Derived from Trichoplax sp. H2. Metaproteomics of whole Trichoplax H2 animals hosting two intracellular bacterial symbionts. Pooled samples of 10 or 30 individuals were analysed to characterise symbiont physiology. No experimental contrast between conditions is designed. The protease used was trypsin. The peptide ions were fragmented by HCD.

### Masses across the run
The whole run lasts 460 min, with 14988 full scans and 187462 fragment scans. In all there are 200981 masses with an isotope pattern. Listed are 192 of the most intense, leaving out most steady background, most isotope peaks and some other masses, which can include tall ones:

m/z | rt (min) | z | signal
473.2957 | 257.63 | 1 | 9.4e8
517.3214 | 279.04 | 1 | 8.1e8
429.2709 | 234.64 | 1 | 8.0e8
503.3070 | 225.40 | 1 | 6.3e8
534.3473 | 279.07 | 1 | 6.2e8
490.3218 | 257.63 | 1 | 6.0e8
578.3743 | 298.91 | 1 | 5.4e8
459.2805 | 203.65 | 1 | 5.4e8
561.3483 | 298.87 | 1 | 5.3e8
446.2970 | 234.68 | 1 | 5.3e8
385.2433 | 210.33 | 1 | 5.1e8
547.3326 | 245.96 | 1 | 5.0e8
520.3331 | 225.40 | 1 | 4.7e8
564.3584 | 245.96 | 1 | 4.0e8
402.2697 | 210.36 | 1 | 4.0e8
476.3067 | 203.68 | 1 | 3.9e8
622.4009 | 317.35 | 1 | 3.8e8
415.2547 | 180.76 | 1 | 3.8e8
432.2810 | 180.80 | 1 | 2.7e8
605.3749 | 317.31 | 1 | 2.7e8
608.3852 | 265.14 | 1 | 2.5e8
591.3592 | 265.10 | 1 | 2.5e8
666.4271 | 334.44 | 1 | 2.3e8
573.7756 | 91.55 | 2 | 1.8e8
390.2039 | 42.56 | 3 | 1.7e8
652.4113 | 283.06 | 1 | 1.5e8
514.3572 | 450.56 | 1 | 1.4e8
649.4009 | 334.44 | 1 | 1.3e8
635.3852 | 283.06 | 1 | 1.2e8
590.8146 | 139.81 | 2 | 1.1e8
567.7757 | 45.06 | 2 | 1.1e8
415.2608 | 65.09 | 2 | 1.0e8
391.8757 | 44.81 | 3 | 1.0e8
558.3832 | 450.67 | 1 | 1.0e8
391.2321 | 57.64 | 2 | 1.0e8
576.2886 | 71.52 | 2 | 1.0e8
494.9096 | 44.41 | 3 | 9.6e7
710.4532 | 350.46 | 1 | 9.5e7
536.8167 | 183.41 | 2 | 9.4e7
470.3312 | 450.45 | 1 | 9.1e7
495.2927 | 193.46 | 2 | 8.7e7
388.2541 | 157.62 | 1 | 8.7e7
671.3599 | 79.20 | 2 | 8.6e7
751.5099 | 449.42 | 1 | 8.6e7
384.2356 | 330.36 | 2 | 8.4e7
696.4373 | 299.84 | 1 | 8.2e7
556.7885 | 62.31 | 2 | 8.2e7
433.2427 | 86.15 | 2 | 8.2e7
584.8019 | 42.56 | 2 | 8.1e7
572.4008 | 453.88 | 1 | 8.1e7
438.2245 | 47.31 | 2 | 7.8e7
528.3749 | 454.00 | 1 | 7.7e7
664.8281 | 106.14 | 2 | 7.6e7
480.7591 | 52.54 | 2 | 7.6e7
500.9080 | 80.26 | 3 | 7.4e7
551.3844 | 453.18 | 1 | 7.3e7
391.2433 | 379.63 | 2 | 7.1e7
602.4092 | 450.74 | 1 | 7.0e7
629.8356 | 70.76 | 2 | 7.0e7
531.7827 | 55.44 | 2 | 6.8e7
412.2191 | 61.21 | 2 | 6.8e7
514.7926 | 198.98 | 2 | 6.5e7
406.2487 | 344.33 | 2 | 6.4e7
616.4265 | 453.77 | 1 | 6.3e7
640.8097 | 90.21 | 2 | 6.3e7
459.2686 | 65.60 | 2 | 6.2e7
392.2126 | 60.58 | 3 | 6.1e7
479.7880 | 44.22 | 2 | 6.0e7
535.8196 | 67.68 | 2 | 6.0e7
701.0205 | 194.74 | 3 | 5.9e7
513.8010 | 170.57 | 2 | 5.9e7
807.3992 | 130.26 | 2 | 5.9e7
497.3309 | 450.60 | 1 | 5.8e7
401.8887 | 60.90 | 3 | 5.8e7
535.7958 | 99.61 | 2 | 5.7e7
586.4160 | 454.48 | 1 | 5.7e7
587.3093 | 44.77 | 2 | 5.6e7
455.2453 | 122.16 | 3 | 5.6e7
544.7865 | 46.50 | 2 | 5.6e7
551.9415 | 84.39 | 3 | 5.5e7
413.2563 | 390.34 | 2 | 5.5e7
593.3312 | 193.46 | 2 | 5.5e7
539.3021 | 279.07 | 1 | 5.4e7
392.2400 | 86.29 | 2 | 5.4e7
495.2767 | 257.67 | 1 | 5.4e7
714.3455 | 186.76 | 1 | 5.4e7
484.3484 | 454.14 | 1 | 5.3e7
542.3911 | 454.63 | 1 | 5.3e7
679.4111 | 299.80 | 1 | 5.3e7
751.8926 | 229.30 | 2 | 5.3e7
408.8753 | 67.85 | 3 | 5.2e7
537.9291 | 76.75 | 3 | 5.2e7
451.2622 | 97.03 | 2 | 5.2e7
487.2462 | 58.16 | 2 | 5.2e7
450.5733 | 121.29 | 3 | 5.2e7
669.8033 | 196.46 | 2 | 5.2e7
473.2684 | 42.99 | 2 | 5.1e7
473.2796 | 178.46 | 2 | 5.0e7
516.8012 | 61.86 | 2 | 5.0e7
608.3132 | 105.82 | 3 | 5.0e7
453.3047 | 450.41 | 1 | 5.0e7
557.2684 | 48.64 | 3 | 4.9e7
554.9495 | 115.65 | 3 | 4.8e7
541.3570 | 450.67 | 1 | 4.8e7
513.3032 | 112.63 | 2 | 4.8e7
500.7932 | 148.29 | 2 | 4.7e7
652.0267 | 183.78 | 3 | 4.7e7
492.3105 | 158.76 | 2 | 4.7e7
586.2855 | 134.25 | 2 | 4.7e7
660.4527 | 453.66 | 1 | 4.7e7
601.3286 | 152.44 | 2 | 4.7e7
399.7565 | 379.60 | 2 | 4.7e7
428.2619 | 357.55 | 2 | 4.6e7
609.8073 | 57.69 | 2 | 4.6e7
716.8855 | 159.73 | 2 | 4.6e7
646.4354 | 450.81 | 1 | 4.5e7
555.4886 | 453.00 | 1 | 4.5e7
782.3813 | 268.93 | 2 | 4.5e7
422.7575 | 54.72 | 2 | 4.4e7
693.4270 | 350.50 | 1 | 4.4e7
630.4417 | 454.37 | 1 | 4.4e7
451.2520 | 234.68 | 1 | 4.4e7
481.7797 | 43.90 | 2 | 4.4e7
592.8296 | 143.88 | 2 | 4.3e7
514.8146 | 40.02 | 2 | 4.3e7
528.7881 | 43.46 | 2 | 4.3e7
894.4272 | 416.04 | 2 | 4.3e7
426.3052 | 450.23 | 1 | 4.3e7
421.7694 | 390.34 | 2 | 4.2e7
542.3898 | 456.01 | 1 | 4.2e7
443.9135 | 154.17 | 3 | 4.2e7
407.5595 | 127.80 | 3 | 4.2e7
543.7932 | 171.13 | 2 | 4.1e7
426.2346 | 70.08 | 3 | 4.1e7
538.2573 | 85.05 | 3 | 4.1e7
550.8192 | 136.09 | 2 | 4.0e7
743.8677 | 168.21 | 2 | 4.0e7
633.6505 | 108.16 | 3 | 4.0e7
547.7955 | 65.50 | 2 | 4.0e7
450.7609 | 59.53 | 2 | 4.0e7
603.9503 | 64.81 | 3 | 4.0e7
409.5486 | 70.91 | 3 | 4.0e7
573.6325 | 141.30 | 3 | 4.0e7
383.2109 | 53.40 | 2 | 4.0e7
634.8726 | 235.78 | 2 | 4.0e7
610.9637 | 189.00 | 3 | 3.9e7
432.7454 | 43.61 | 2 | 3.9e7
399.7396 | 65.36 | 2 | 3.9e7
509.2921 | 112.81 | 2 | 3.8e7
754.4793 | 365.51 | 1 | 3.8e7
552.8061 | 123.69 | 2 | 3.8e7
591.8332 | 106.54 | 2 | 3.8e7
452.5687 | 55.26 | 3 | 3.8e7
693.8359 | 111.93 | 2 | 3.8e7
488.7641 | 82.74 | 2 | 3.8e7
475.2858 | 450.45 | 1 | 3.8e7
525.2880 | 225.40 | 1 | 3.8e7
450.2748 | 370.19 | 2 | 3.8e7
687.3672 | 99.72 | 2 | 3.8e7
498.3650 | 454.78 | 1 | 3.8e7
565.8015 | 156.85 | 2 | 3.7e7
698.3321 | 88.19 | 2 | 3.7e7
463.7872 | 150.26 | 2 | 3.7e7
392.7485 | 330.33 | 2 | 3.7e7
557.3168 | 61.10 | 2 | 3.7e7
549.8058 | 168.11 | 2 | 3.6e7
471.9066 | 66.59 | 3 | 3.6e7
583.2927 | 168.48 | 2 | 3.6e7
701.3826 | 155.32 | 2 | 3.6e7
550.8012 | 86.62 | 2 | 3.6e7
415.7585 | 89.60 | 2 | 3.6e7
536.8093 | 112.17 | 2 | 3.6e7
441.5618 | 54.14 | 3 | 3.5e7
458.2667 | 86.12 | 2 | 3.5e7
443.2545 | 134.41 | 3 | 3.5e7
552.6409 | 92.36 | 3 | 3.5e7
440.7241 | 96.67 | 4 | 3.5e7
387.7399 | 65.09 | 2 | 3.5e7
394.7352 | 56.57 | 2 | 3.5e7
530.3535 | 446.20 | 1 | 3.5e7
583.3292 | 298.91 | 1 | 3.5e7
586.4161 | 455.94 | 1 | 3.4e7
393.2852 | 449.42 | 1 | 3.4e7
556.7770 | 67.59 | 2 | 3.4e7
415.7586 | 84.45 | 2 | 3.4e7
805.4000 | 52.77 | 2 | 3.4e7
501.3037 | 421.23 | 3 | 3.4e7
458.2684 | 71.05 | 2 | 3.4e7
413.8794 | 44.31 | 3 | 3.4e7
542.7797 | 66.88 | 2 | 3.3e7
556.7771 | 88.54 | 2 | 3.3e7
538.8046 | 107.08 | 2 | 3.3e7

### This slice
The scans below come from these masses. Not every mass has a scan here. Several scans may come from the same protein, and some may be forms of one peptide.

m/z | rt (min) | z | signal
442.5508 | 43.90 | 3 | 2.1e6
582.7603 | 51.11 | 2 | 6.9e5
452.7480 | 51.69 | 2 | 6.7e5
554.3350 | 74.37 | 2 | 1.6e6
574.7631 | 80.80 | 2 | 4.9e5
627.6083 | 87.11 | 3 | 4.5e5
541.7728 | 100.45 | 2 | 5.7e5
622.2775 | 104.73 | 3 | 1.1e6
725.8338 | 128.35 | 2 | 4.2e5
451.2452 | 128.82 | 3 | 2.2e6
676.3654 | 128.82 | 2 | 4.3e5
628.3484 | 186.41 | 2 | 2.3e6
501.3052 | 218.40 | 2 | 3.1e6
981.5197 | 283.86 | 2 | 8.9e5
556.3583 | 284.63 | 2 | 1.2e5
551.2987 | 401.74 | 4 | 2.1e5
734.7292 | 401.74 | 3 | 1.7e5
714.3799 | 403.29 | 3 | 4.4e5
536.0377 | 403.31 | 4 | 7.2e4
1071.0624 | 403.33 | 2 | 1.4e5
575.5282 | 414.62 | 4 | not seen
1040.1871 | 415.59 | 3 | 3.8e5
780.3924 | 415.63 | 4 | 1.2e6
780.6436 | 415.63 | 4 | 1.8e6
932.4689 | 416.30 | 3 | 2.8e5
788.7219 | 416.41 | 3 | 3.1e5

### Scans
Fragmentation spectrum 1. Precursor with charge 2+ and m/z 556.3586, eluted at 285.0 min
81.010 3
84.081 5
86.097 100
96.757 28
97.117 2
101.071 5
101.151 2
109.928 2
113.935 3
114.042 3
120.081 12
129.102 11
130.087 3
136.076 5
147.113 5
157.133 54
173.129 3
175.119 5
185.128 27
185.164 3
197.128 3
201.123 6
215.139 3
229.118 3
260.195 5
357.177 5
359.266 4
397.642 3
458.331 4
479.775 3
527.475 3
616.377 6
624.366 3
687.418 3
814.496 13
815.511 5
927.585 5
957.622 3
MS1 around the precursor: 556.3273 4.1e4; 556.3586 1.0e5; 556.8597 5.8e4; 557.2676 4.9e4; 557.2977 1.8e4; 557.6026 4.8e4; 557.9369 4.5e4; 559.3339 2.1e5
Potential peptides:
1. ALLDQLVVLK - secure, 99%
From: UTP--glucose-1-phosphate uridylyltransferase (TRIADDRAFT_32175, B3SAK4, Trichoplax adhaerens)
Fragment matches:
84.081 K-17 immonium
86.097 L/I immonium
101.071 Q immonium
129.102 y1-18
130.087 y1-17
147.113 y1
157.133 a2
185.128 b2
201.123 internal LD-28
229.118 internal LD
260.195 y2
357.177 internal LDQ
359.266 y3
458.331 y4
814.496 y7
927.585 y8

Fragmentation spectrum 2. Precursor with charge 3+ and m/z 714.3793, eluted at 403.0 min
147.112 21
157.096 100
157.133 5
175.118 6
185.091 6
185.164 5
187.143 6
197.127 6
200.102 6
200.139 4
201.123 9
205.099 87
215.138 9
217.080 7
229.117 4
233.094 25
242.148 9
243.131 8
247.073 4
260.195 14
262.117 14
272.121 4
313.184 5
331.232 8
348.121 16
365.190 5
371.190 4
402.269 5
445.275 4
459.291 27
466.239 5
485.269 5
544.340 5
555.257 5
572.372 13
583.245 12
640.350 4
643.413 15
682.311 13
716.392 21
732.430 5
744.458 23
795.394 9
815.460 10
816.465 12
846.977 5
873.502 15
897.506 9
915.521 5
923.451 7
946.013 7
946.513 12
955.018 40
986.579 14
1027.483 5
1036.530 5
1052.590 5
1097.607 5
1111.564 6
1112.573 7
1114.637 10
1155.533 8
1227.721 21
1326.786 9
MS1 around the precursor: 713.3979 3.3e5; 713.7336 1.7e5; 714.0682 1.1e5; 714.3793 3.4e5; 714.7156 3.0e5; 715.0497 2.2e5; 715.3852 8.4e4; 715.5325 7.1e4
Potential peptides:
1. TMDTTGAHVIQLETAIGAAIK - secure, 99%
From: UTP--glucose-1-phosphate uridylyltransferase (TRIADDRAFT_32175, B3SAK4, Trichoplax adhaerens)
Fragment matches:
147.112 y1
200.102 internal GAA
205.099 a2
215.138 internal LE-28
217.080 internal DT
233.094 b2
242.148 internal IQ
243.131 internal LE
247.073 internal MD
260.195 y2
313.184 internal AIGA
331.232 y3
348.121 b3
365.190 internal GAHV
371.190 internal QLE
402.269 y4
459.291 y5
572.372 y6
643.413 y7
732.430 y14(2+)
744.458 y8
846.977 y17(2+)
873.502 y9
897.506 y18(2+)
946.013 y19-18(2+)
946.513 y19-17(2+)
955.018 y19(2+)
986.579 y10
1027.483 b10
1097.607 y11-17
1114.637 y11
1155.533 b11
1227.721 y12
1326.786 y13

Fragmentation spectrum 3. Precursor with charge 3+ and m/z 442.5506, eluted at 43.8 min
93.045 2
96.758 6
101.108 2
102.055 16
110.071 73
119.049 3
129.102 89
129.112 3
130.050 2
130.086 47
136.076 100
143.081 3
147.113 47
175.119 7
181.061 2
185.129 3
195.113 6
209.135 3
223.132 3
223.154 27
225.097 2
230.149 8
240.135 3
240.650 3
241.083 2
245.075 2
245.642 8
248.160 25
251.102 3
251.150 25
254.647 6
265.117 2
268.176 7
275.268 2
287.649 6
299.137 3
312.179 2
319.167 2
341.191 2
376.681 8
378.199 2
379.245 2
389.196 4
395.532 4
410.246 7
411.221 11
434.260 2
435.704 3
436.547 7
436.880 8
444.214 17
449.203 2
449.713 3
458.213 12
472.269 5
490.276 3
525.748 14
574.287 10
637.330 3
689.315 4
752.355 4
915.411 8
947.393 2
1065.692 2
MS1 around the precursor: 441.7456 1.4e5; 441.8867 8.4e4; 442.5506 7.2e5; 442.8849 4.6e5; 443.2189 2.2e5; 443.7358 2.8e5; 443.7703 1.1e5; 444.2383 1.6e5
Potential peptides:
1. HIKEEDYYTK - secure, 99%
From: Dolichyl-diphosphooligosaccharide--protein glycosyltransferase subunit STT3A (TRIADDRAFT_36216, B3S136, Trichoplax adhaerens)
Fragment matches:
101.108 K immonium
102.055 E immonium
110.071 H immonium
129.102 y1-18
130.086 y1-17
136.076 Y immonium
147.113 y1
223.154 a2
230.149 y2-18
245.075 internal ED
245.642 b4-18(2+)
248.160 y2
251.150 b2
254.647 b4(2+)
265.117 internal YT
287.649 y4(2+)
319.167 b5(2+)
376.681 b6(2+)
379.245 b3
411.221 y3
436.547 prec-18(3+)
436.880 prec-18(3+) M+1
458.213 b7(2+)
490.276 b4-18
574.287 y4
637.330 b5
689.315 y5
752.355 b6
915.411 b7
947.393 y7

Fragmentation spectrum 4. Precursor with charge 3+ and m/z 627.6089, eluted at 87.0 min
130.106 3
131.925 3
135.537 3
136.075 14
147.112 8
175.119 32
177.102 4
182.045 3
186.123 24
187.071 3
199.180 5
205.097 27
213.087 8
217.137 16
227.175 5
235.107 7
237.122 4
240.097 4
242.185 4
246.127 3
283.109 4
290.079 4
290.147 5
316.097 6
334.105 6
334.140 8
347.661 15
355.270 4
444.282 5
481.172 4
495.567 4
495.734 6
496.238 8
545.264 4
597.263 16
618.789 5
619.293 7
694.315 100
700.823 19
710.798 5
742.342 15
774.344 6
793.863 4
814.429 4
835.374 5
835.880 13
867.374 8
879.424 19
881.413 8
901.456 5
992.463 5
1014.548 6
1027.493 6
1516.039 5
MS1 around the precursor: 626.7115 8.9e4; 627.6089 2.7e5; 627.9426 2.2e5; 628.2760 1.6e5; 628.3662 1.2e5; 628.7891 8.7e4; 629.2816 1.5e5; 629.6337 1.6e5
Potential peptides:
1. FGEM(+15.99)YTEQGKPSGYDR - secure, 99%
From: Dolichyl-diphosphooligosaccharide--protein glycosyltransferase subunit STT3A (TRIADDRAFT_36216, B3S136, Trichoplax adhaerens)
Fragment matches:
136.075 Y immonium
175.119 y1
177.102 a2
186.123 internal GK
187.071 internal GE
205.097 b2
290.147 y2
316.097 internal GEM(+15.99)-18
334.105 internal GEM(+15.99)
334.140 b3
347.661 y6(2+)
481.172 b4
495.734 y9-17(2+)
597.263 y5
619.293 y11(2+)
694.315 y6
700.823 y12(2+)
742.342 y13-64(2+)
774.344 y13(2+)
835.374 y15-64(2+)
867.374 y15(2+)
879.424 y8

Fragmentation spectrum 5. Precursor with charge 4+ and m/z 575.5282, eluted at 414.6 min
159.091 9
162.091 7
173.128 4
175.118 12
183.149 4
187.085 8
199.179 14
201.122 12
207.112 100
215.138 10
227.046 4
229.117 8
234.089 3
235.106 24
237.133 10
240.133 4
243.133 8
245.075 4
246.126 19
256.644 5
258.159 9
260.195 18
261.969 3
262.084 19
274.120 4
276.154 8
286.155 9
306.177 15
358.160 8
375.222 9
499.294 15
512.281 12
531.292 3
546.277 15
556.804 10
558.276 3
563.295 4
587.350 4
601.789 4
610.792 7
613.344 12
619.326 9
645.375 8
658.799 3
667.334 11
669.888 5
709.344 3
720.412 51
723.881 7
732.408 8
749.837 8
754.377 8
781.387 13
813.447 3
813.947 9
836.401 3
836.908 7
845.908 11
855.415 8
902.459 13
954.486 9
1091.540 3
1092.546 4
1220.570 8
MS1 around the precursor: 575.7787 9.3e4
Potential peptides:
1. SFTC(+57.02)LEDLIEHVEDVHVEK - secure, 99%
From: C2H2-type domain-containing protein (TRIADDRAFT_31105, B3S8P0, Trichoplax adhaerens)
Fragment matches:
201.122 internal DL-28
207.112 a2
215.138 internal LE-28
229.117 internal DL
234.089 internal TC(+57.02)-28
235.106 b2
237.133 internal HV
243.133 internal LE
245.075 internal ED
246.126 internal C(+57.02)L-28
256.644 y4(2+)
262.084 internal TC(+57.02)
274.120 internal C(+57.02)L
276.154 y2
306.177 y5(2+)
358.160 internal LED
375.222 y3
512.281 y4
546.277 y9(2+)
601.789 y10-18(2+)
610.792 y10(2+)
667.334 y11(2+)
709.344 y6-17
723.881 y12(2+)
781.387 y13(2+)
836.908 y14-18(2+)
845.908 y14(2+)
855.415 y7
902.459 y15(2+)
954.486 y8
1091.540 y9
1092.546 y9 M+1
1220.570 y10

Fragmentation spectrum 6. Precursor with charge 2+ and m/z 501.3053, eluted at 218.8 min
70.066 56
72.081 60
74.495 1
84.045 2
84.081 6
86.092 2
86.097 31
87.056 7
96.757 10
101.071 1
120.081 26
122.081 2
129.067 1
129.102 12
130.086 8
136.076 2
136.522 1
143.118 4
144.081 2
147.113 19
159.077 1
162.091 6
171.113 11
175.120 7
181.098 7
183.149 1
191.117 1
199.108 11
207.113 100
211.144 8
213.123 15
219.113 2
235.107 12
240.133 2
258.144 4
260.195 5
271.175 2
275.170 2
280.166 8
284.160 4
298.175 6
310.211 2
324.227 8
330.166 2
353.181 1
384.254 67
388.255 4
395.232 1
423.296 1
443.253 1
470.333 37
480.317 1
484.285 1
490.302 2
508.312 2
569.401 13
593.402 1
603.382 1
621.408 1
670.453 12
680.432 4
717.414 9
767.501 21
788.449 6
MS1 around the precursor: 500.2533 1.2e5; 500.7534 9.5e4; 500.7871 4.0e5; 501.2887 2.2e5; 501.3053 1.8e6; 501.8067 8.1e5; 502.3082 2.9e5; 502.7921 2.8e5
Potential peptides:
1. SFPTVPLIK - secure, 99%
From: UTP--glucose-1-phosphate uridylyltransferase (TRIADDRAFT_32175, B3SAK4, Trichoplax adhaerens)
Fragment matches:
70.066 P immonium
72.081 V immonium
84.081 K-17 immonium
86.097 L/I immonium
120.081 F immonium
129.102 y1-18
130.086 y1-17
147.113 y1
171.113 internal PT-28
181.098 internal PT-18
183.149 internal PL-28
199.108 internal PT
207.113 a2
211.144 internal PL
235.107 b2
260.195 y2
280.166 internal PTV-18
298.175 internal PTV
310.211 internal VPL
324.227 internal PLI
384.254 y7(2+)
423.296 internal VPLI
470.333 y4
508.312 internal PTVPL
569.401 y5
670.453 y6
767.501 y7

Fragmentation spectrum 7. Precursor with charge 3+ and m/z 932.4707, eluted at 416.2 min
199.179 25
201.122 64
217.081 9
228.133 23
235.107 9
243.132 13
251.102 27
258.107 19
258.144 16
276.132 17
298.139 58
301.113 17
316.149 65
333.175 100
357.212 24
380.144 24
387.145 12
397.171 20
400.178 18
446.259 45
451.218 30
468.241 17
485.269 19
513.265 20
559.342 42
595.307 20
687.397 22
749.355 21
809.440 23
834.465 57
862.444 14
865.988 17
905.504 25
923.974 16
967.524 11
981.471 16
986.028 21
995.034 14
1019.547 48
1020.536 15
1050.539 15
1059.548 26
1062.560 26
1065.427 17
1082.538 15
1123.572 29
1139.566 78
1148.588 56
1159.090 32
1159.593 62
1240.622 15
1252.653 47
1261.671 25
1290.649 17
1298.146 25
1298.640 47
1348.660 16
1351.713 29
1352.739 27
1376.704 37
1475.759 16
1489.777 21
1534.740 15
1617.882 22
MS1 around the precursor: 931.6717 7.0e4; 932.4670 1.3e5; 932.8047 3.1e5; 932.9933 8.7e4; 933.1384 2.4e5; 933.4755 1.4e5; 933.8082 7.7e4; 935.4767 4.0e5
Potential peptides:
1. VTDYAEEQEIKLDIENAFQLIGEK - secure, 99%
From: Nascent polypeptide-associated complex subunit alpha-like UBA domain-containing protein (TRIADDRAFT_23390, B3RU14, Trichoplax adhaerens)
Fragment matches:
201.122 b2
217.081 internal TD
235.107 internal YA
243.132 internal EI
258.107 internal EQ
258.144 y2-18
276.132 internal FQ
298.139 b3-18
316.149 b3
333.175 y3
357.212 internal KLD
380.144 internal TDY
446.259 y4
559.342 y5
687.397 y6
809.440 y14(2+)
834.465 y7
865.988 y15(2+)
905.504 y8
981.471 b17(2+)
986.028 y17-17(2+)
1019.547 y9
1050.539 y18-17(2+)
1065.427 b9
1123.572 y19(2+)
1148.588 y10
1159.090 y20(2+)
1159.593 y20(2+) M+1
1240.622 y21(2+)
1261.671 y11
1298.146 y22(2+)
1298.640 y22(2+) M+1
1348.660 y23(2+)
1376.704 y12
1489.777 y13
1617.882 y14

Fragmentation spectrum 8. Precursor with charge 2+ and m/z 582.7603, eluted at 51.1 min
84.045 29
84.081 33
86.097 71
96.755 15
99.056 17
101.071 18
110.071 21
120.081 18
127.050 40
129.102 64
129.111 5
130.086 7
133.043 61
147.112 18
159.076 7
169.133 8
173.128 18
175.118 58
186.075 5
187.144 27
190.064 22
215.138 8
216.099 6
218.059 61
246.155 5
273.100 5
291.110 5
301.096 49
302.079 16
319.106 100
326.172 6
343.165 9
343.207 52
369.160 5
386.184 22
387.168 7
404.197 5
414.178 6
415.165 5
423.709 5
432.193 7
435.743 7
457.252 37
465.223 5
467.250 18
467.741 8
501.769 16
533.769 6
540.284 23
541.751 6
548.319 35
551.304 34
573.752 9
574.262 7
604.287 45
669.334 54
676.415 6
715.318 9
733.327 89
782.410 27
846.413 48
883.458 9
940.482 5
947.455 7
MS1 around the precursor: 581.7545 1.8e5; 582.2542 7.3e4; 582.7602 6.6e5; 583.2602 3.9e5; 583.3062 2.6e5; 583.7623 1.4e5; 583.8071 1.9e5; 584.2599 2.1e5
Potential peptides:
1. C(+57.02)GTLEM(+15.99)NPAR - secure, 99%
From: UTP--glucose-1-phosphate uridylyltransferase (TRIADDRAFT_32175, B3SAK4, Trichoplax adhaerens)
Fragment matches:
84.045 E-18 immonium
86.097 L/I immonium
133.043 a1
159.076 internal GT
175.118 y1
187.144 internal TL-28
190.064 a2
215.138 internal TL
218.059 b2
246.155 y2
291.110 a3
301.096 b3-18
319.106 b3
343.207 y3
404.197 a4
414.178 b4-18
423.709 y7(2+)
432.193 b4
457.252 y4
465.223 y8-18(2+)
540.284 y5-64
573.752 prec-18(2+)
604.287 y5
669.334 y6-64
715.318 y6-18
733.327 y6
782.410 y7-64
846.413 y7
883.458 y8-64
940.482 y9-64
947.455 y8

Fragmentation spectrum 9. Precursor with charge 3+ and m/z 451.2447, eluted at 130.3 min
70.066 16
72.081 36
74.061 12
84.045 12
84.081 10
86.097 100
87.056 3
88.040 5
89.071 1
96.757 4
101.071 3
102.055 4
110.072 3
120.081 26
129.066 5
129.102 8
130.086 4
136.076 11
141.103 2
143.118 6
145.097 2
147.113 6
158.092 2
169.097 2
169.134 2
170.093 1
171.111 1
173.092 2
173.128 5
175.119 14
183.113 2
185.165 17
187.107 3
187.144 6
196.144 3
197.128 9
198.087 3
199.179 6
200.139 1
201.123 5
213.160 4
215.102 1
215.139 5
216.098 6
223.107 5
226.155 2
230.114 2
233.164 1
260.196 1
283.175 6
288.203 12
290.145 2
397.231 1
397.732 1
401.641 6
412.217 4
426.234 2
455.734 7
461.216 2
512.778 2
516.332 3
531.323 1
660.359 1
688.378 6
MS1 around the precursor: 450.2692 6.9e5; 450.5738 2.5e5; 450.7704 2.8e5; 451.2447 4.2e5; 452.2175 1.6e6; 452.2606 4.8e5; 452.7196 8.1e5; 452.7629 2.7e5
Potential peptides:
1. GGTLISYEDKLR - secure, 99%
From: UTP--glucose-1-phosphate uridylyltransferase (TRIADDRAFT_32175, B3SAK4, Trichoplax adhaerens)
Fragment matches:
74.061 T immonium
84.045 E-18 immonium
84.081 K-17 immonium
86.097 L/I immonium
87.056 a2
88.040 D immonium
102.055 E immonium
136.076 Y immonium
158.092 y1-17
175.119 y1
198.087 b3-18
200.139 y3-17(2+)
216.098 b3
288.203 y2
412.217 y6(2+)
455.734 y7(2+)
531.323 y4

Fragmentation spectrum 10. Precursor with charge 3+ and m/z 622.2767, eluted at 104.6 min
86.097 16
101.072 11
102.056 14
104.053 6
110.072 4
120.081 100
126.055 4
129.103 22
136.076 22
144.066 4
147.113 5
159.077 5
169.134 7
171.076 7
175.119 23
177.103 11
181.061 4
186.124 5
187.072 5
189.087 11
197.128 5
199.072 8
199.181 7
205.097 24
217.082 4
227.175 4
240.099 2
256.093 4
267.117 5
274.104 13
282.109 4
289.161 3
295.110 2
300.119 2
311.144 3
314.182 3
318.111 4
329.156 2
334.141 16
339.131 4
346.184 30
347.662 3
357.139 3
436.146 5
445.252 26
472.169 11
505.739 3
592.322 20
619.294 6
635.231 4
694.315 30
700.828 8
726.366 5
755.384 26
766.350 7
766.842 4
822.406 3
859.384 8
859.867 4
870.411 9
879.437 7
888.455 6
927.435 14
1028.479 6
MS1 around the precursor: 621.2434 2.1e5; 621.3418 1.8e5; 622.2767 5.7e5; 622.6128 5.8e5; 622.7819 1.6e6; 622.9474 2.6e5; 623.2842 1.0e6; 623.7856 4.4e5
Against scan 4, the neutral mass is about 16.00 Da lighter. Recurring here: that scan's b2, b3, y1, y6, y6(2+), y8, y11(2+) and y12(2+). Moved by the same mass, divided by the ion's charge: that scan's y13(2+) to 766.350, y15(2+) to 859.384.
Potential peptides:
1. FGEMYTEQGKPSGYDR - secure, 99%
From: Dolichyl-diphosphooligosaccharide--protein glycosyltransferase subunit STT3A (TRIADDRAFT_36216, B3S136, Trichoplax adhaerens)
Fragment matches:
101.072 Q immonium
102.056 E immonium
104.053 M immonium
120.081 F immonium
136.076 Y immonium
159.077 internal GE-28
175.119 y1
177.103 a2
186.124 internal GK
187.072 internal GE
205.097 b2
267.117 internal MY-28
295.110 internal MY
314.182 internal QGK
318.111 internal GEM
334.141 b3
347.662 y6(2+)
619.294 y11(2+)
694.315 y6
700.828 y12(2+)
766.350 y13(2+)
822.406 y7
859.384 y15(2+)
879.437 y8
Likely interfering peptide: ESTGDYFVGNR, 2+, precursor 622.78. Ions: b2 217.082, y2 289.161, y3 346.184, y4 445.252, y5 592.322, y6 755.384, y7 870.411, y8 927.435, y9 1028.479

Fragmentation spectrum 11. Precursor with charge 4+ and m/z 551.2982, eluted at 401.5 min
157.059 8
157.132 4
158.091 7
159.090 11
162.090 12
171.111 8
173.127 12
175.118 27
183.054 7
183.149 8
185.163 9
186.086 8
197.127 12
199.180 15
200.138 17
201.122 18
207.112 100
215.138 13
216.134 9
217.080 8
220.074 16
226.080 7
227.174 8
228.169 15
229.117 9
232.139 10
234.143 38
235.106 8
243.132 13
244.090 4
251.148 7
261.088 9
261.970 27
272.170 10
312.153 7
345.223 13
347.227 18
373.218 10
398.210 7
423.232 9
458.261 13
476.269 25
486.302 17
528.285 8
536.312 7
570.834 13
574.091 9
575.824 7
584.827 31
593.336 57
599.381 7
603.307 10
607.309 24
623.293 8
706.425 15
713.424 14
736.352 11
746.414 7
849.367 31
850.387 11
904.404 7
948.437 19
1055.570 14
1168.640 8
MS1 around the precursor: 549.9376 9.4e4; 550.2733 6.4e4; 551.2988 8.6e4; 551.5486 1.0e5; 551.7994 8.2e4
Potential peptides:
1. VKVNKEDIELIANEMEISK - secure, 99%
From: Nascent polypeptide-associated complex subunit alpha-like UBA domain-containing protein (TRIADDRAFT_23390, B3RU14, Trichoplax adhaerens)
Fragment matches:
216.134 y2-18
228.169 b2
234.143 y2
347.227 y3
458.261 y4-18
476.269 y4
528.285 b9(2+)
575.824 b10-18(2+)
584.827 b10(2+)
607.309 y5
736.352 y6
850.387 y7
904.404 y8-17
1055.570 b9
1168.640 b10

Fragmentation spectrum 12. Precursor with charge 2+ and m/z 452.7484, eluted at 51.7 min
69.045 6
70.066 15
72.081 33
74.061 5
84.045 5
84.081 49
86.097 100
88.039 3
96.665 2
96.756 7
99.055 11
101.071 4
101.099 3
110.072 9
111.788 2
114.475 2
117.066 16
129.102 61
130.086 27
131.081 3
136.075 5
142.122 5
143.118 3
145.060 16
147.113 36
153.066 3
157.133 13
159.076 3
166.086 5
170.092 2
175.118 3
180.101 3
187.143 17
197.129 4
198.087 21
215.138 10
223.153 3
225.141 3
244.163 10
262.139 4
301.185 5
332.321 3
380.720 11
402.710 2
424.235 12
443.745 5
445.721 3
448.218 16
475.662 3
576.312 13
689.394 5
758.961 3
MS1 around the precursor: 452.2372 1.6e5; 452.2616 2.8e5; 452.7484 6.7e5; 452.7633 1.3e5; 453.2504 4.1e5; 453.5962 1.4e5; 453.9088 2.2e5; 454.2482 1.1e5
Potential peptides:
1. GSAIKWDK - secure, 99%
From: UTP--glucose-1-phosphate uridylyltransferase (TRIADDRAFT_32175, B3SAK4, Trichoplax adhaerens)
Fragment matches:
84.081 K-17 immonium
86.097 L/I immonium
88.039 D immonium
117.066 a2
129.102 y1-18
130.086 y1-17
131.081 internal SA-28
145.060 b2
147.113 y1
159.076 internal SA
198.087 b3-18
262.139 y2
380.720 y6(2+)
424.235 y7(2+)
443.745 prec-18(2+)
448.218 y3
576.312 y4
689.394 y5

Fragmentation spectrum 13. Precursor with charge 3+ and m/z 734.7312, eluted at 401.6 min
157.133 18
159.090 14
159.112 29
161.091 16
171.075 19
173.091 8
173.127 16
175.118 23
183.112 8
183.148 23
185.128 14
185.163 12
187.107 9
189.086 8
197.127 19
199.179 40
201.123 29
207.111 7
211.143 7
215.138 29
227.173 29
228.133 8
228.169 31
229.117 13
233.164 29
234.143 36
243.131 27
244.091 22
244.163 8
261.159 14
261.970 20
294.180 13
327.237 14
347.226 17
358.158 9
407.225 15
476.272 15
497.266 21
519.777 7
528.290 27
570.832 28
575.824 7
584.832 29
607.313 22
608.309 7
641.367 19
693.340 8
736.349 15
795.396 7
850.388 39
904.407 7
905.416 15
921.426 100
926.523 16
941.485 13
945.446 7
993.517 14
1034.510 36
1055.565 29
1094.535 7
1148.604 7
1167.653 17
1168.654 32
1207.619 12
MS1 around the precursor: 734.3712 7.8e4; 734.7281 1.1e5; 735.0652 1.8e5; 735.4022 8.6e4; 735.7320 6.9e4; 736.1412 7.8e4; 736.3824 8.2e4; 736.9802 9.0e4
Same neutral mass as scan 11, at another charge and at about the same time. Recurring here: that scan's b10, b10(2+), y2, y3, y4, y5, y6 and y7.
Potential peptides:
1. VKVNKEDIELIANEMEISK - secure, 99%
From: Nascent polypeptide-associated complex subunit alpha-like UBA domain-containing protein (TRIADDRAFT_23390, B3RU14, Trichoplax adhaerens)
Fragment matches:
157.133 internal IA-28
173.127 internal IS-28
183.112 internal IS-18
185.128 internal IA
199.179 internal LI-28
201.123 internal IS
211.143 b2-17
215.138 internal IE-28
227.173 internal LI
228.169 b2
229.117 internal DI
234.143 y2
243.131 internal IE
244.091 internal NE
327.237 b3
347.226 y3
358.158 internal EDI
407.225 b7(2+)
476.272 y4
519.777 b9-17(2+)
528.290 b9(2+)
575.824 b10-18(2+)
584.832 b10(2+)
607.313 y5
641.367 b11(2+)
736.349 y6
850.388 y7
904.407 y8-17
921.426 y8
926.523 b8
1034.510 y9
1055.565 b9
1168.654 b10

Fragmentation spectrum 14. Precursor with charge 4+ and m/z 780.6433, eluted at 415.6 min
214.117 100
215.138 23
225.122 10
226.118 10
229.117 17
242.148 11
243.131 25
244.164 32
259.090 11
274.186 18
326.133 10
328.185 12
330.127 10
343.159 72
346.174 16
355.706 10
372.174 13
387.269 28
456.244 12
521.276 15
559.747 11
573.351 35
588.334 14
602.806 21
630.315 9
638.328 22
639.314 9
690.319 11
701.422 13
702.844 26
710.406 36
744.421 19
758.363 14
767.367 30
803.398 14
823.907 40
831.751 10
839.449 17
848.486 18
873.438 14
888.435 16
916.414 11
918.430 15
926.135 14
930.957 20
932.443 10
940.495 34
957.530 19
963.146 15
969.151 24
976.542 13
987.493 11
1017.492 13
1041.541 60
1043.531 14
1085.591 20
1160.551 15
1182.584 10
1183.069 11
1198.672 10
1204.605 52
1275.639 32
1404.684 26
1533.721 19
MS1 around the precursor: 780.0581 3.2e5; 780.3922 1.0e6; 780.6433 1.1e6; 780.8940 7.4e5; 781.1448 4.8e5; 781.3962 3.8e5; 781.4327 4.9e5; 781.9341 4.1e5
Potential peptides:
1. NVEIGNKDFQLDVLEEAYTTEHWLVR selected as M+1 - probable, 95%
From: Dolichyl-diphosphooligosaccharide--protein glycosyltransferase subunit STT3A (TRIADDRAFT_36216, B3S136, Trichoplax adhaerens)
Fragment matches:
214.117 b2
215.138 internal EI-28
225.122 internal EI-18
229.117 internal VE
242.148 internal QL
243.131 internal EI
259.090 internal EE
274.186 y2
326.133 b3-17
328.185 internal LDV
330.127 internal EEA
343.159 b3
355.706 y5(2+)
372.174 internal LEE
387.269 y3
456.244 b4
521.276 y8(2+)
573.351 y4
602.806 y9(2+)
638.328 y10(2+)
702.844 y11(2+)
710.406 y5
758.363 y12-18(2+)
767.367 y12(2+)
823.907 y13(2+)
839.449 y6
873.438 y14(2+)
888.435 y22(3+)
926.135 y23(3+)
930.957 y15(2+)
940.495 y7
969.151 y24(3+)
987.493 y16(2+)
1017.492 b9
1041.541 y8
1182.584 y19(2+)
1204.605 y9
1275.639 y10
1404.684 y11
1533.721 y12

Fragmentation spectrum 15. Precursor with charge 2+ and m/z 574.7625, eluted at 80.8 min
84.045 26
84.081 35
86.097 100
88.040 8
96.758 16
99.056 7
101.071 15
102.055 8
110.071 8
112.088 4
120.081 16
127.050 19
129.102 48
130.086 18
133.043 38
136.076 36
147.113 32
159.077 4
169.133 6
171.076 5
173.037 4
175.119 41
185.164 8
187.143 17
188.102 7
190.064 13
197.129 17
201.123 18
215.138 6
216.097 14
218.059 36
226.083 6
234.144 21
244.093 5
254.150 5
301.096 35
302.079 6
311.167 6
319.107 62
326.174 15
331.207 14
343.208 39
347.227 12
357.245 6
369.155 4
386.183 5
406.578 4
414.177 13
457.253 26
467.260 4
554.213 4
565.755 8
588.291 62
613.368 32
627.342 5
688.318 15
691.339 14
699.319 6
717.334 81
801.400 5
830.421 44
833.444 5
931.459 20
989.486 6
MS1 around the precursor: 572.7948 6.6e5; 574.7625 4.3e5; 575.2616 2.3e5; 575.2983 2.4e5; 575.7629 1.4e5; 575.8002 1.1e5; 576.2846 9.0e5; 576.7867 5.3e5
Compared with scan 8, this peptide measures about 16.00 Da lighter. Recurring here: scan 8's b2, b3, y1, y3 and y4. Shifted by that mass: scan 8's y5 to 588.291, y6 to 717.334, y7 to 830.421, y8 to 931.459.
Potential peptides:
1. C(+57.02)GTLEMNPAR - secure, 99%
From: UTP--glucose-1-phosphate uridylyltransferase (TRIADDRAFT_32175, B3SAK4, Trichoplax adhaerens)
Fragment matches:
84.045 E-18 immonium
86.097 L/I immonium
102.055 E immonium
112.088 R-17 immonium
133.043 a1
159.077 internal GT
175.119 y1
187.143 internal TL-28
190.064 a2
197.129 internal TL-18
215.138 internal TL
218.059 b2
301.096 b3-18
319.107 b3
343.208 y3
414.177 b4-18
457.253 y4
565.755 prec-18(2+)
588.291 y5
699.319 y6-18
717.334 y6
830.421 y7
931.459 y8

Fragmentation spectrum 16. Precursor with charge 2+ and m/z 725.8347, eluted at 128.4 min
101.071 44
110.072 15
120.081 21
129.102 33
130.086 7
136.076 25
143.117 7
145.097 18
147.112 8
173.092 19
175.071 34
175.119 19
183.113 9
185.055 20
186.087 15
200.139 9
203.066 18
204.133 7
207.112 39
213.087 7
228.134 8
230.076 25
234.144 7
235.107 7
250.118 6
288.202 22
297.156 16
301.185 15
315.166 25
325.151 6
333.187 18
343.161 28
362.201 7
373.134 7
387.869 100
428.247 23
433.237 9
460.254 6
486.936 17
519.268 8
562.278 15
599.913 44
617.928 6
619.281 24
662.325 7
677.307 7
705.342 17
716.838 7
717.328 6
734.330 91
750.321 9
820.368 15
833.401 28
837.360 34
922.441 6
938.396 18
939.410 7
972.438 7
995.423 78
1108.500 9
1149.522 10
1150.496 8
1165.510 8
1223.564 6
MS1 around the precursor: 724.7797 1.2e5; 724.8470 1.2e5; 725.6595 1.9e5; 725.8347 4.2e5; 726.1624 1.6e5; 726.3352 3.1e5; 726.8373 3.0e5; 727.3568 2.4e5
Potential peptides:
1. LN(+0.98)GGLGTSMGC(+57.02)TGPK - probable, 90%
From: UTP--glucose-1-phosphate uridylyltransferase (TRIADDRAFT_32175, B3SAK4, Trichoplax adhaerens)
Fragment matches:
129.102 y1-18
130.086 y1-17
147.112 y1
228.134 internal GGL
230.076 internal N(+0.98)GG
301.185 y3
315.166 a4
325.151 b4-18
343.161 b4
619.281 y6
716.838 prec-18(2+)
717.328 prec-17(2+)
750.321 y7
837.360 y8
938.396 y9
995.423 y10
1108.500 y11
1150.496 b12
1165.510 y12

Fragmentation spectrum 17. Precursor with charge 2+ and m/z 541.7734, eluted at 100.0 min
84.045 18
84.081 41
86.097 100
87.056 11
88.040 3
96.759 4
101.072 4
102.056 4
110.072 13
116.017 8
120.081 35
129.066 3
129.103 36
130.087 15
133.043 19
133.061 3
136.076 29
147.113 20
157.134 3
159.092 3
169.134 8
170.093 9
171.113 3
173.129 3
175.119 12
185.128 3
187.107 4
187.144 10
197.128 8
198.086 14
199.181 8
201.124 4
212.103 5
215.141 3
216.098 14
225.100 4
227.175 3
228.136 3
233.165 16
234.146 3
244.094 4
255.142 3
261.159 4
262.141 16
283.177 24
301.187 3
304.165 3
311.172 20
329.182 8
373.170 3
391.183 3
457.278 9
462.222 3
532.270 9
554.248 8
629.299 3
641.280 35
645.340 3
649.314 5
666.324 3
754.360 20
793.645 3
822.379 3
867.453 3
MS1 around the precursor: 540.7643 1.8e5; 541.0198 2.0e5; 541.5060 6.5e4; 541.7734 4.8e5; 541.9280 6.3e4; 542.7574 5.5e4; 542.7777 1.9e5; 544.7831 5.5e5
Potential peptides:
1. GGTLISYEDK - secure, 99%
From: UTP--glucose-1-phosphate uridylyltransferase (TRIADDRAFT_32175, B3SAK4, Trichoplax adhaerens)
Fragment matches:
84.045 E-18 immonium
84.081 K-17 immonium
86.097 L/I immonium
87.056 a2
88.040 D immonium
102.056 E immonium
129.103 y1-18
130.087 y1-17
136.076 Y immonium
147.113 y1
173.129 internal IS-28
187.144 internal TL-28
197.128 internal TL-18
198.086 b3-18
199.181 internal LI-28
201.124 internal IS
215.141 internal TL
216.098 b3
227.175 internal LI
262.141 y2
301.187 a4
311.172 b4-18
329.182 b4
373.170 y3-18
391.183 y3
554.248 y4
641.280 y5
754.360 y6
867.453 y7

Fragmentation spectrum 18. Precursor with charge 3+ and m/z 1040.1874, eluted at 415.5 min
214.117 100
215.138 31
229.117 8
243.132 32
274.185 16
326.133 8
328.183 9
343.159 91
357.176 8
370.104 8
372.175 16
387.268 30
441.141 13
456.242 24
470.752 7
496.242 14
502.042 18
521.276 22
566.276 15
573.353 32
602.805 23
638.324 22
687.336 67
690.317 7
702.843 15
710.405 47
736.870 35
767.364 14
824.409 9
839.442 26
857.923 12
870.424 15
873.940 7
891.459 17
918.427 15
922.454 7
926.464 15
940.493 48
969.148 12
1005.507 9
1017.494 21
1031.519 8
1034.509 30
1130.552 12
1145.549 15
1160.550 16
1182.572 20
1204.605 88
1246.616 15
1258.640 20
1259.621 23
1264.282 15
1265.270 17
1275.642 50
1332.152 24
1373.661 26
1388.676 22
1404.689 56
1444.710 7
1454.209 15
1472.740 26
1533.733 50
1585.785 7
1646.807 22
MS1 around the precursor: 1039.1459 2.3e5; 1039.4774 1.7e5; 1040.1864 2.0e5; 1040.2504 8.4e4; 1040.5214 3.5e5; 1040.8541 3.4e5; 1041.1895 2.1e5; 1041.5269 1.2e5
Potential peptides:
1. NVEIGNKDFQLDVLEEAYTTEHWLVR - secure, 99%
From: Dolichyl-diphosphooligosaccharide--protein glycosyltransferase subunit STT3A (TRIADDRAFT_36216, B3S136, Trichoplax adhaerens)
Fragment matches:
214.117 b2
215.138 internal EI-28
229.117 internal VE
243.132 internal EI
274.185 y2
326.133 b3-17
328.183 internal LDV
343.159 b3
357.176 internal QLD
372.175 internal LEE
387.268 y3
456.242 b4
470.752 y7(2+)
496.242 b5-17
521.276 y8(2+)
573.353 y4
602.805 y9(2+)
638.324 y10(2+)
687.336 b12(2+)
702.843 y11(2+)
710.405 y5
736.870 b13(2+)
767.364 y12(2+)
839.442 y6
857.923 b15(2+)
870.424 b8
922.454 b16(2+)
940.493 y7
969.148 y24(3+)
1017.494 b9
1034.509 prec-17(3+)
1145.549 b10
1182.572 y19(2+)
1204.605 y9
1246.616 y20(2+)
1258.640 b11
1275.642 y10
1332.152 y22(2+)
1373.661 b12
1388.676 y23(2+)
1404.689 y11
1444.710 y24-17(2+)
1472.740 b13
1533.733 y12
1646.807 y13

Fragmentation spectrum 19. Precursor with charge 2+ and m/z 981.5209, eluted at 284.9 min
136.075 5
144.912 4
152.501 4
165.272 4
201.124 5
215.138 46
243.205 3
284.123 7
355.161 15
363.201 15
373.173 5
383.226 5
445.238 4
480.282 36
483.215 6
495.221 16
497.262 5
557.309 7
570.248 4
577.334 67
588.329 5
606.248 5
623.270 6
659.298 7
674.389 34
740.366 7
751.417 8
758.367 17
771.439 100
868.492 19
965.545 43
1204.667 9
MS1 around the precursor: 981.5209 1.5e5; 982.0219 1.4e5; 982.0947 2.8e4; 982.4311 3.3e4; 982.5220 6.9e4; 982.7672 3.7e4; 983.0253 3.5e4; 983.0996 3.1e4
Potential peptides: no confident match

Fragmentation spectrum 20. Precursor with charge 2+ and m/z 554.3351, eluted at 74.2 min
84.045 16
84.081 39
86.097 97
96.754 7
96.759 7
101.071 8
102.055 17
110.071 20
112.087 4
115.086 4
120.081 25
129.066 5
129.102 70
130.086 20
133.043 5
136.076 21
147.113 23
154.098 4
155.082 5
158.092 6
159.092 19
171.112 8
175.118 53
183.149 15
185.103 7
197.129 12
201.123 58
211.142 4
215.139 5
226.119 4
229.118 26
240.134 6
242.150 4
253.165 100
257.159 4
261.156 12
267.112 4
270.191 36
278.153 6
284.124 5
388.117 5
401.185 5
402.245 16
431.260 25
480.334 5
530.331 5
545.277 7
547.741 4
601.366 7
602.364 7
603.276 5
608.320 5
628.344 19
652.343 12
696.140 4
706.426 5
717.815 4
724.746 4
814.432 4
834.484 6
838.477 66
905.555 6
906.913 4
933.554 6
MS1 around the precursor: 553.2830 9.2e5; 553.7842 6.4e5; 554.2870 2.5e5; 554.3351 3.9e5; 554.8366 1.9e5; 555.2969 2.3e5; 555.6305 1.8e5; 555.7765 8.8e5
Potential peptides:
1. IRPLPEGAVR - secure, 98%
From: UTP--glucose-1-phosphate uridylyltransferase (TRIADDRAFT_32175, B3SAK4, Trichoplax adhaerens)
Fragment matches:
84.045 E-18 immonium
86.097 L/I immonium
101.071 internal GA-28
102.055 E immonium
112.087 R-17 immonium
129.066 internal GA
158.092 y1-17
171.112 internal AV
175.118 y1
183.149 internal PL-28
211.142 internal PL
253.165 b2-17
257.159 y2-17
270.191 b2
284.124 internal PEG
402.245 y4
480.334 b4
628.344 y6
706.426 b6
834.484 b8
838.477 y8
905.555 a9
933.554 b9

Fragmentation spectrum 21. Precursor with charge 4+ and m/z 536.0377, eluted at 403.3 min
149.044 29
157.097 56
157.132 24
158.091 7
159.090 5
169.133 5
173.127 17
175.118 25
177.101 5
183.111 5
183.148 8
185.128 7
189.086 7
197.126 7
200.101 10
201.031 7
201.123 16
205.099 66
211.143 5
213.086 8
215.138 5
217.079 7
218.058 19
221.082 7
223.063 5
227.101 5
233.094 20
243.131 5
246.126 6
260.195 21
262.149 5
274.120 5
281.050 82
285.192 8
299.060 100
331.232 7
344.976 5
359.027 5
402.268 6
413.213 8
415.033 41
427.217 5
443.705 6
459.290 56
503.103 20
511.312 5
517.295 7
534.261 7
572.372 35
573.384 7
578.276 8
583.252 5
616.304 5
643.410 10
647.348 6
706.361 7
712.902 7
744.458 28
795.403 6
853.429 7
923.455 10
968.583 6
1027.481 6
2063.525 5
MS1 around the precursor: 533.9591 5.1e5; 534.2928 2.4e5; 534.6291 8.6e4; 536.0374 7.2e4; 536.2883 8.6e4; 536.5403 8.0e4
Same neutral mass as scan 2, at another charge and at about the same time. Recurring here: that scan's b10, y2, y3, y4, y5, y6, y7 and y8.
Potential peptides:
1. TMDTTGAHVIQLETAIGAAIK - secure, 99%
From: UTP--glucose-1-phosphate uridylyltransferase (TRIADDRAFT_32175, B3SAK4, Trichoplax adhaerens)
Fragment matches:
200.101 internal GAA
205.099 a2
233.094 b2
260.195 y2
331.232 y3
402.268 y4
459.290 y5
572.372 y6
578.276 b11(2+)
643.410 y7
744.458 y8
1027.481 b10

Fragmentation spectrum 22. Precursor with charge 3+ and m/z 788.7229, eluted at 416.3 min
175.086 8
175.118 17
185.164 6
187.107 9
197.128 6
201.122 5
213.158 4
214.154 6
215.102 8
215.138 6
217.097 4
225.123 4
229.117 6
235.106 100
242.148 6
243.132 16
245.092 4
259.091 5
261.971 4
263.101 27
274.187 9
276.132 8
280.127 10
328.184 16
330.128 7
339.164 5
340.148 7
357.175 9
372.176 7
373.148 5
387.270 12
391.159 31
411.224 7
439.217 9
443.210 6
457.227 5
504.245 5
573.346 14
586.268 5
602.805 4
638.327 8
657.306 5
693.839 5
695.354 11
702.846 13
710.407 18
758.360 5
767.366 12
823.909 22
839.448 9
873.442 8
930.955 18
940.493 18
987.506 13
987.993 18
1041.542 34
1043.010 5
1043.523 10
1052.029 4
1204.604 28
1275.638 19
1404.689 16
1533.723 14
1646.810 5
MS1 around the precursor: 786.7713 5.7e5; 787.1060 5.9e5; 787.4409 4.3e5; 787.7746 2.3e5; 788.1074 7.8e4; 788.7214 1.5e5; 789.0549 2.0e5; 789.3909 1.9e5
Relative to scan 18, this peptide measures about 754.39 Da lighter. The peaks in common include that scan's y9(2+), y10, y10(2+), y11, y11(2+), y12, y12(2+) and y13. Shifted by that mass: scan 18's b9 to 263.101 (b2 here), b10 to 391.159 (b3 here), b11 to 504.245 (b4 here).
Potential peptides:
1. DFQLDVLEEAYTTEHWLVR - secure, 99%
From: Dolichyl-diphosphooligosaccharide--protein glycosyltransferase subunit STT3A (TRIADDRAFT_36216, B3S136, Trichoplax adhaerens)
Fragment matches:
175.118 y1
185.164 internal VL-28
187.107 internal DV-28
201.122 internal LD-28
213.158 internal VL
214.154 internal QL-28
215.102 internal DV
215.138 internal LE-28
225.123 internal LE-18
229.117 internal LD
235.106 a2
242.148 internal QL
243.132 internal LE
245.092 b2-18
259.091 internal EE
263.101 b2
274.187 y2
276.132 internal FQ
328.184 internal LDV
330.128 internal EEA
357.175 internal QLD
372.176 internal LEE
373.148 b3-18
387.270 y3
391.159 b3
411.224 y6-18(2+)
443.210 internal LEEA
457.227 internal DVLE
504.245 b4
573.346 y4
602.805 y9(2+)
638.327 y10(2+)
693.839 y11-18(2+)
702.846 y11(2+)
710.407 y5
758.360 y12-18(2+)
767.366 y12(2+)
823.909 y13(2+)
839.448 y6
873.442 y14(2+)
930.955 y15(2+)
940.493 y7
987.506 y16(2+)
1041.542 y8
1043.010 y17-17(2+)
1204.604 y9
1275.638 y10
1404.689 y11
1533.723 y12
1646.810 y13

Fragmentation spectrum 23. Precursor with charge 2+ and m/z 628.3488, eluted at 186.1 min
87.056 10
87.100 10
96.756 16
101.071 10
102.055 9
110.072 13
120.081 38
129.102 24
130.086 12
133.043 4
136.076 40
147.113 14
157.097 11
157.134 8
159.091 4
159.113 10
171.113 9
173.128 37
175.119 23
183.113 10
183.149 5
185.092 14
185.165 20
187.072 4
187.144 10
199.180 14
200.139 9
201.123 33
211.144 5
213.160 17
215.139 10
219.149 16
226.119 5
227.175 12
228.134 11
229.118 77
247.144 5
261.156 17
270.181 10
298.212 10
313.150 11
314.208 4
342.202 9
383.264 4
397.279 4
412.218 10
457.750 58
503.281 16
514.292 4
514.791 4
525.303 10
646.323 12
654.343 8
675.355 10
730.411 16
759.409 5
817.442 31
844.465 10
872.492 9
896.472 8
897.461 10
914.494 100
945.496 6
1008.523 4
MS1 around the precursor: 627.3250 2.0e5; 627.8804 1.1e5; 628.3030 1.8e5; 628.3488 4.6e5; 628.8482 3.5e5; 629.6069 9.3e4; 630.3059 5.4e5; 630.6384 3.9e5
Potential peptides:
1. IDIPSGAVLENK - secure, 99%
From: UTP--glucose-1-phosphate uridylyltransferase (TRIADDRAFT_32175, B3SAK4, Trichoplax adhaerens)
Fragment matches:
87.056 N immonium
102.055 E immonium
129.102 y1-18
130.086 y1-17
147.113 y1
157.097 internal PS-28
171.113 internal AV
183.149 internal IP-28
185.092 internal PS
185.165 internal VL-28
201.123 a2
211.144 internal IP
213.160 internal VL
228.134 internal GAV
229.118 b2
261.156 y2
313.150 internal PSGA
314.208 a3
342.202 b3
412.218 internal PSGAV
457.750 y9(2+)
503.281 y4
514.292 y10(2+)
514.791 y10(2+) M+1
525.303 internal PSGAVL
654.343 b7
730.411 y7
817.442 y8
897.461 y9-17
914.494 y9

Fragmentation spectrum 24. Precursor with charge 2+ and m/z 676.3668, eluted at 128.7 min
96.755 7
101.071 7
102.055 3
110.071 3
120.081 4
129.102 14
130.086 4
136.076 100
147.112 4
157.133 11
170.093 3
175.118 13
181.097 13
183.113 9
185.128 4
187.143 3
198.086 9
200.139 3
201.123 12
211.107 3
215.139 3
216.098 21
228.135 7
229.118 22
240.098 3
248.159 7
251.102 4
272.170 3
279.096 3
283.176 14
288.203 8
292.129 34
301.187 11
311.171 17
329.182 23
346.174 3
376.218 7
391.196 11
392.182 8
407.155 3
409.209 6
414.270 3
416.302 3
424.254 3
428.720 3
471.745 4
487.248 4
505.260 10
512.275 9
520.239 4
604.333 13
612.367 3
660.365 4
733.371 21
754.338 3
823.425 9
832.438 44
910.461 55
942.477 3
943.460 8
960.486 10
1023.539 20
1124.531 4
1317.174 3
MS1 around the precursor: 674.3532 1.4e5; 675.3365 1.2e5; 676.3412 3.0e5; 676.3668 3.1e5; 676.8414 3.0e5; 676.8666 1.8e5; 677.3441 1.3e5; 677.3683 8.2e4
Same neutral mass as scan 9, in a different charge state, but 2 min earlier. Shared peaks include scan 9's b3, y1 and y2.
Potential peptides:
1. GGTLISYEDKLR - secure, 99%
From: UTP--glucose-1-phosphate uridylyltransferase (TRIADDRAFT_32175, B3SAK4, Trichoplax adhaerens)
Fragment matches:
102.055 E immonium
136.076 Y immonium
175.118 y1
183.113 internal IS-18
187.143 internal TL-28
198.086 b3-18
201.123 internal IS
215.139 internal TL
216.098 b3
251.102 internal SY
288.203 y2
301.187 a4
311.171 b4-18
329.182 b4
424.254 b5-18
512.275 y8(2+)
660.365 y5
823.425 y6
910.461 y7
1023.539 y8
Likely interfering peptide: LDYQVEVEQTK, 2+, precursor 676.34. Ions: y1 147.112, b2 229.118, y2 248.159, y3 376.218, b3 392.182, y4 505.260, b4 520.239, y5 604.333, y6 733.371, y7 832.438

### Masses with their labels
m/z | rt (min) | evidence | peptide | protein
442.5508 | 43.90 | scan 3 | HIKEEDYYTK | Dolichyl-diphosphooligosaccharide--protein glycosyltransferase subunit STT3A (B3S136)
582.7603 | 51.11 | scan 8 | C(+57.02)GTLEM(+15.99)NPAR | UTP--glucose-1-phosphate uridylyltransferase (B3SAK4)
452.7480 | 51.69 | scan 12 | GSAIKWDK | UTP--glucose-1-phosphate uridylyltransferase (B3SAK4)
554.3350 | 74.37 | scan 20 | IRPLPEGAVR | UTP--glucose-1-phosphate uridylyltransferase (B3SAK4)
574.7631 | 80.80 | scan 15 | C(+57.02)GTLEMNPAR | UTP--glucose-1-phosphate uridylyltransferase (B3SAK4)
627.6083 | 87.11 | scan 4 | FGEM(+15.99)YTEQGKPSGYDR | Dolichyl-diphosphooligosaccharide--protein glycosyltransferase subunit STT3A (B3S136)
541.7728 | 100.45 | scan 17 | GGTLISYEDK | UTP--glucose-1-phosphate uridylyltransferase (B3SAK4)
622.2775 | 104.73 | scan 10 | FGEMYTEQGKPSGYDR | Dolichyl-diphosphooligosaccharide--protein glycosyltransferase subunit STT3A (B3S136)
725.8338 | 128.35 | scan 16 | LN(+0.98)GGLGTSMGC(+57.02)TGPK | UTP--glucose-1-phosphate uridylyltransferase (B3SAK4)
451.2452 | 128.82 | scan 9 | GGTLISYEDKLR | UTP--glucose-1-phosphate uridylyltransferase (B3SAK4)
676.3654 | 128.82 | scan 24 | GGTLISYEDKLR | UTP--glucose-1-phosphate uridylyltransferase (B3SAK4)
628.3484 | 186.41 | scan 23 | IDIPSGAVLENK | UTP--glucose-1-phosphate uridylyltransferase (B3SAK4)
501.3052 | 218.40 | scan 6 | SFPTVPLIK | UTP--glucose-1-phosphate uridylyltransferase (B3SAK4)
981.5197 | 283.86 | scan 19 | unknown | -
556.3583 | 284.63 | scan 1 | ALLDQLVVLK | UTP--glucose-1-phosphate uridylyltransferase (B3SAK4)
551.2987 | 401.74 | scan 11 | VKVNKEDIELIANEMEISK | Nascent polypeptide-associated complex subunit alpha-like UBA domain-containing protein (B3RU14)
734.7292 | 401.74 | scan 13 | VKVNKEDIELIANEMEISK | Nascent polypeptide-associated complex subunit alpha-like UBA domain-containing protein (B3RU14)
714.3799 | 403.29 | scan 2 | TMDTTGAHVIQLETAIGAAIK | UTP--glucose-1-phosphate uridylyltransferase (B3SAK4)
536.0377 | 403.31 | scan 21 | TMDTTGAHVIQLETAIGAAIK | UTP--glucose-1-phosphate uridylyltransferase (B3SAK4)
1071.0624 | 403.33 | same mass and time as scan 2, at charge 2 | TMDTTGAHVIQLETAIGAAIK | UTP--glucose-1-phosphate uridylyltransferase (B3SAK4)
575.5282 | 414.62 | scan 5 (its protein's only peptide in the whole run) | SFTC(+57.02)LEDLIEHVEDVHVEK | C2H2-type domain-containing protein (B3S8P0) (rests on one peptide)
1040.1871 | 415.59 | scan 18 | NVEIGNKDFQLDVLEEAYTTEHWLVR | Dolichyl-diphosphooligosaccharide--protein glycosyltransferase subunit STT3A (B3S136)
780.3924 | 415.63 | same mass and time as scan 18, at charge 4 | NVEIGNKDFQLDVLEEAYTTEHWLVR | Dolichyl-diphosphooligosaccharide--protein glycosyltransferase subunit STT3A (B3S136)
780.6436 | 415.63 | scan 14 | NVEIGNKDFQLDVLEEAYTTEHWLVR selected as M+1 | Dolichyl-diphosphooligosaccharide--protein glycosyltransferase subunit STT3A (B3S136)
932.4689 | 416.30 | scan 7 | VTDYAEEQEIKLDIENAFQLIGEK | Nascent polypeptide-associated complex subunit alpha-like UBA domain-containing protein (B3RU14)
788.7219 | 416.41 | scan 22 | DFQLDVLEEAYTTEHWLVR | Dolichyl-diphosphooligosaccharide--protein glycosyltransferase subunit STT3A (B3S136)

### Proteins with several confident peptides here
- Scans 1, 2, 6, 8, 9, 12, 15, 16, 17, 20, 21, 23 and 24: 10 peptides of UTP--glucose-1-phosphate uridylyltransferase (TRIADDRAFT_32175, B3SAK4, Trichoplax adhaerens). These scans cover residues 60-77, 92-116, 278-289, 344-364, 400-418 and 473-484 of its 495 residues.
- Scans 3, 4, 10, 14, 18 and 22: 4 peptides of Dolichyl-diphosphooligosaccharide--protein glycosyltransferase subunit STT3A (TRIADDRAFT_36216, B3S136, Trichoplax adhaerens). These scans cover residues 601-610, 637-652 and 655-680 of its 692 residues.
- Scans 7, 11 and 13: 2 peptides of Nascent polypeptide-associated complex subunit alpha-like UBA domain-containing protein (TRIADDRAFT_23390, B3RU14, Trichoplax adhaerens). These scans cover residues 32-55 and 73-91 of its 115 residues.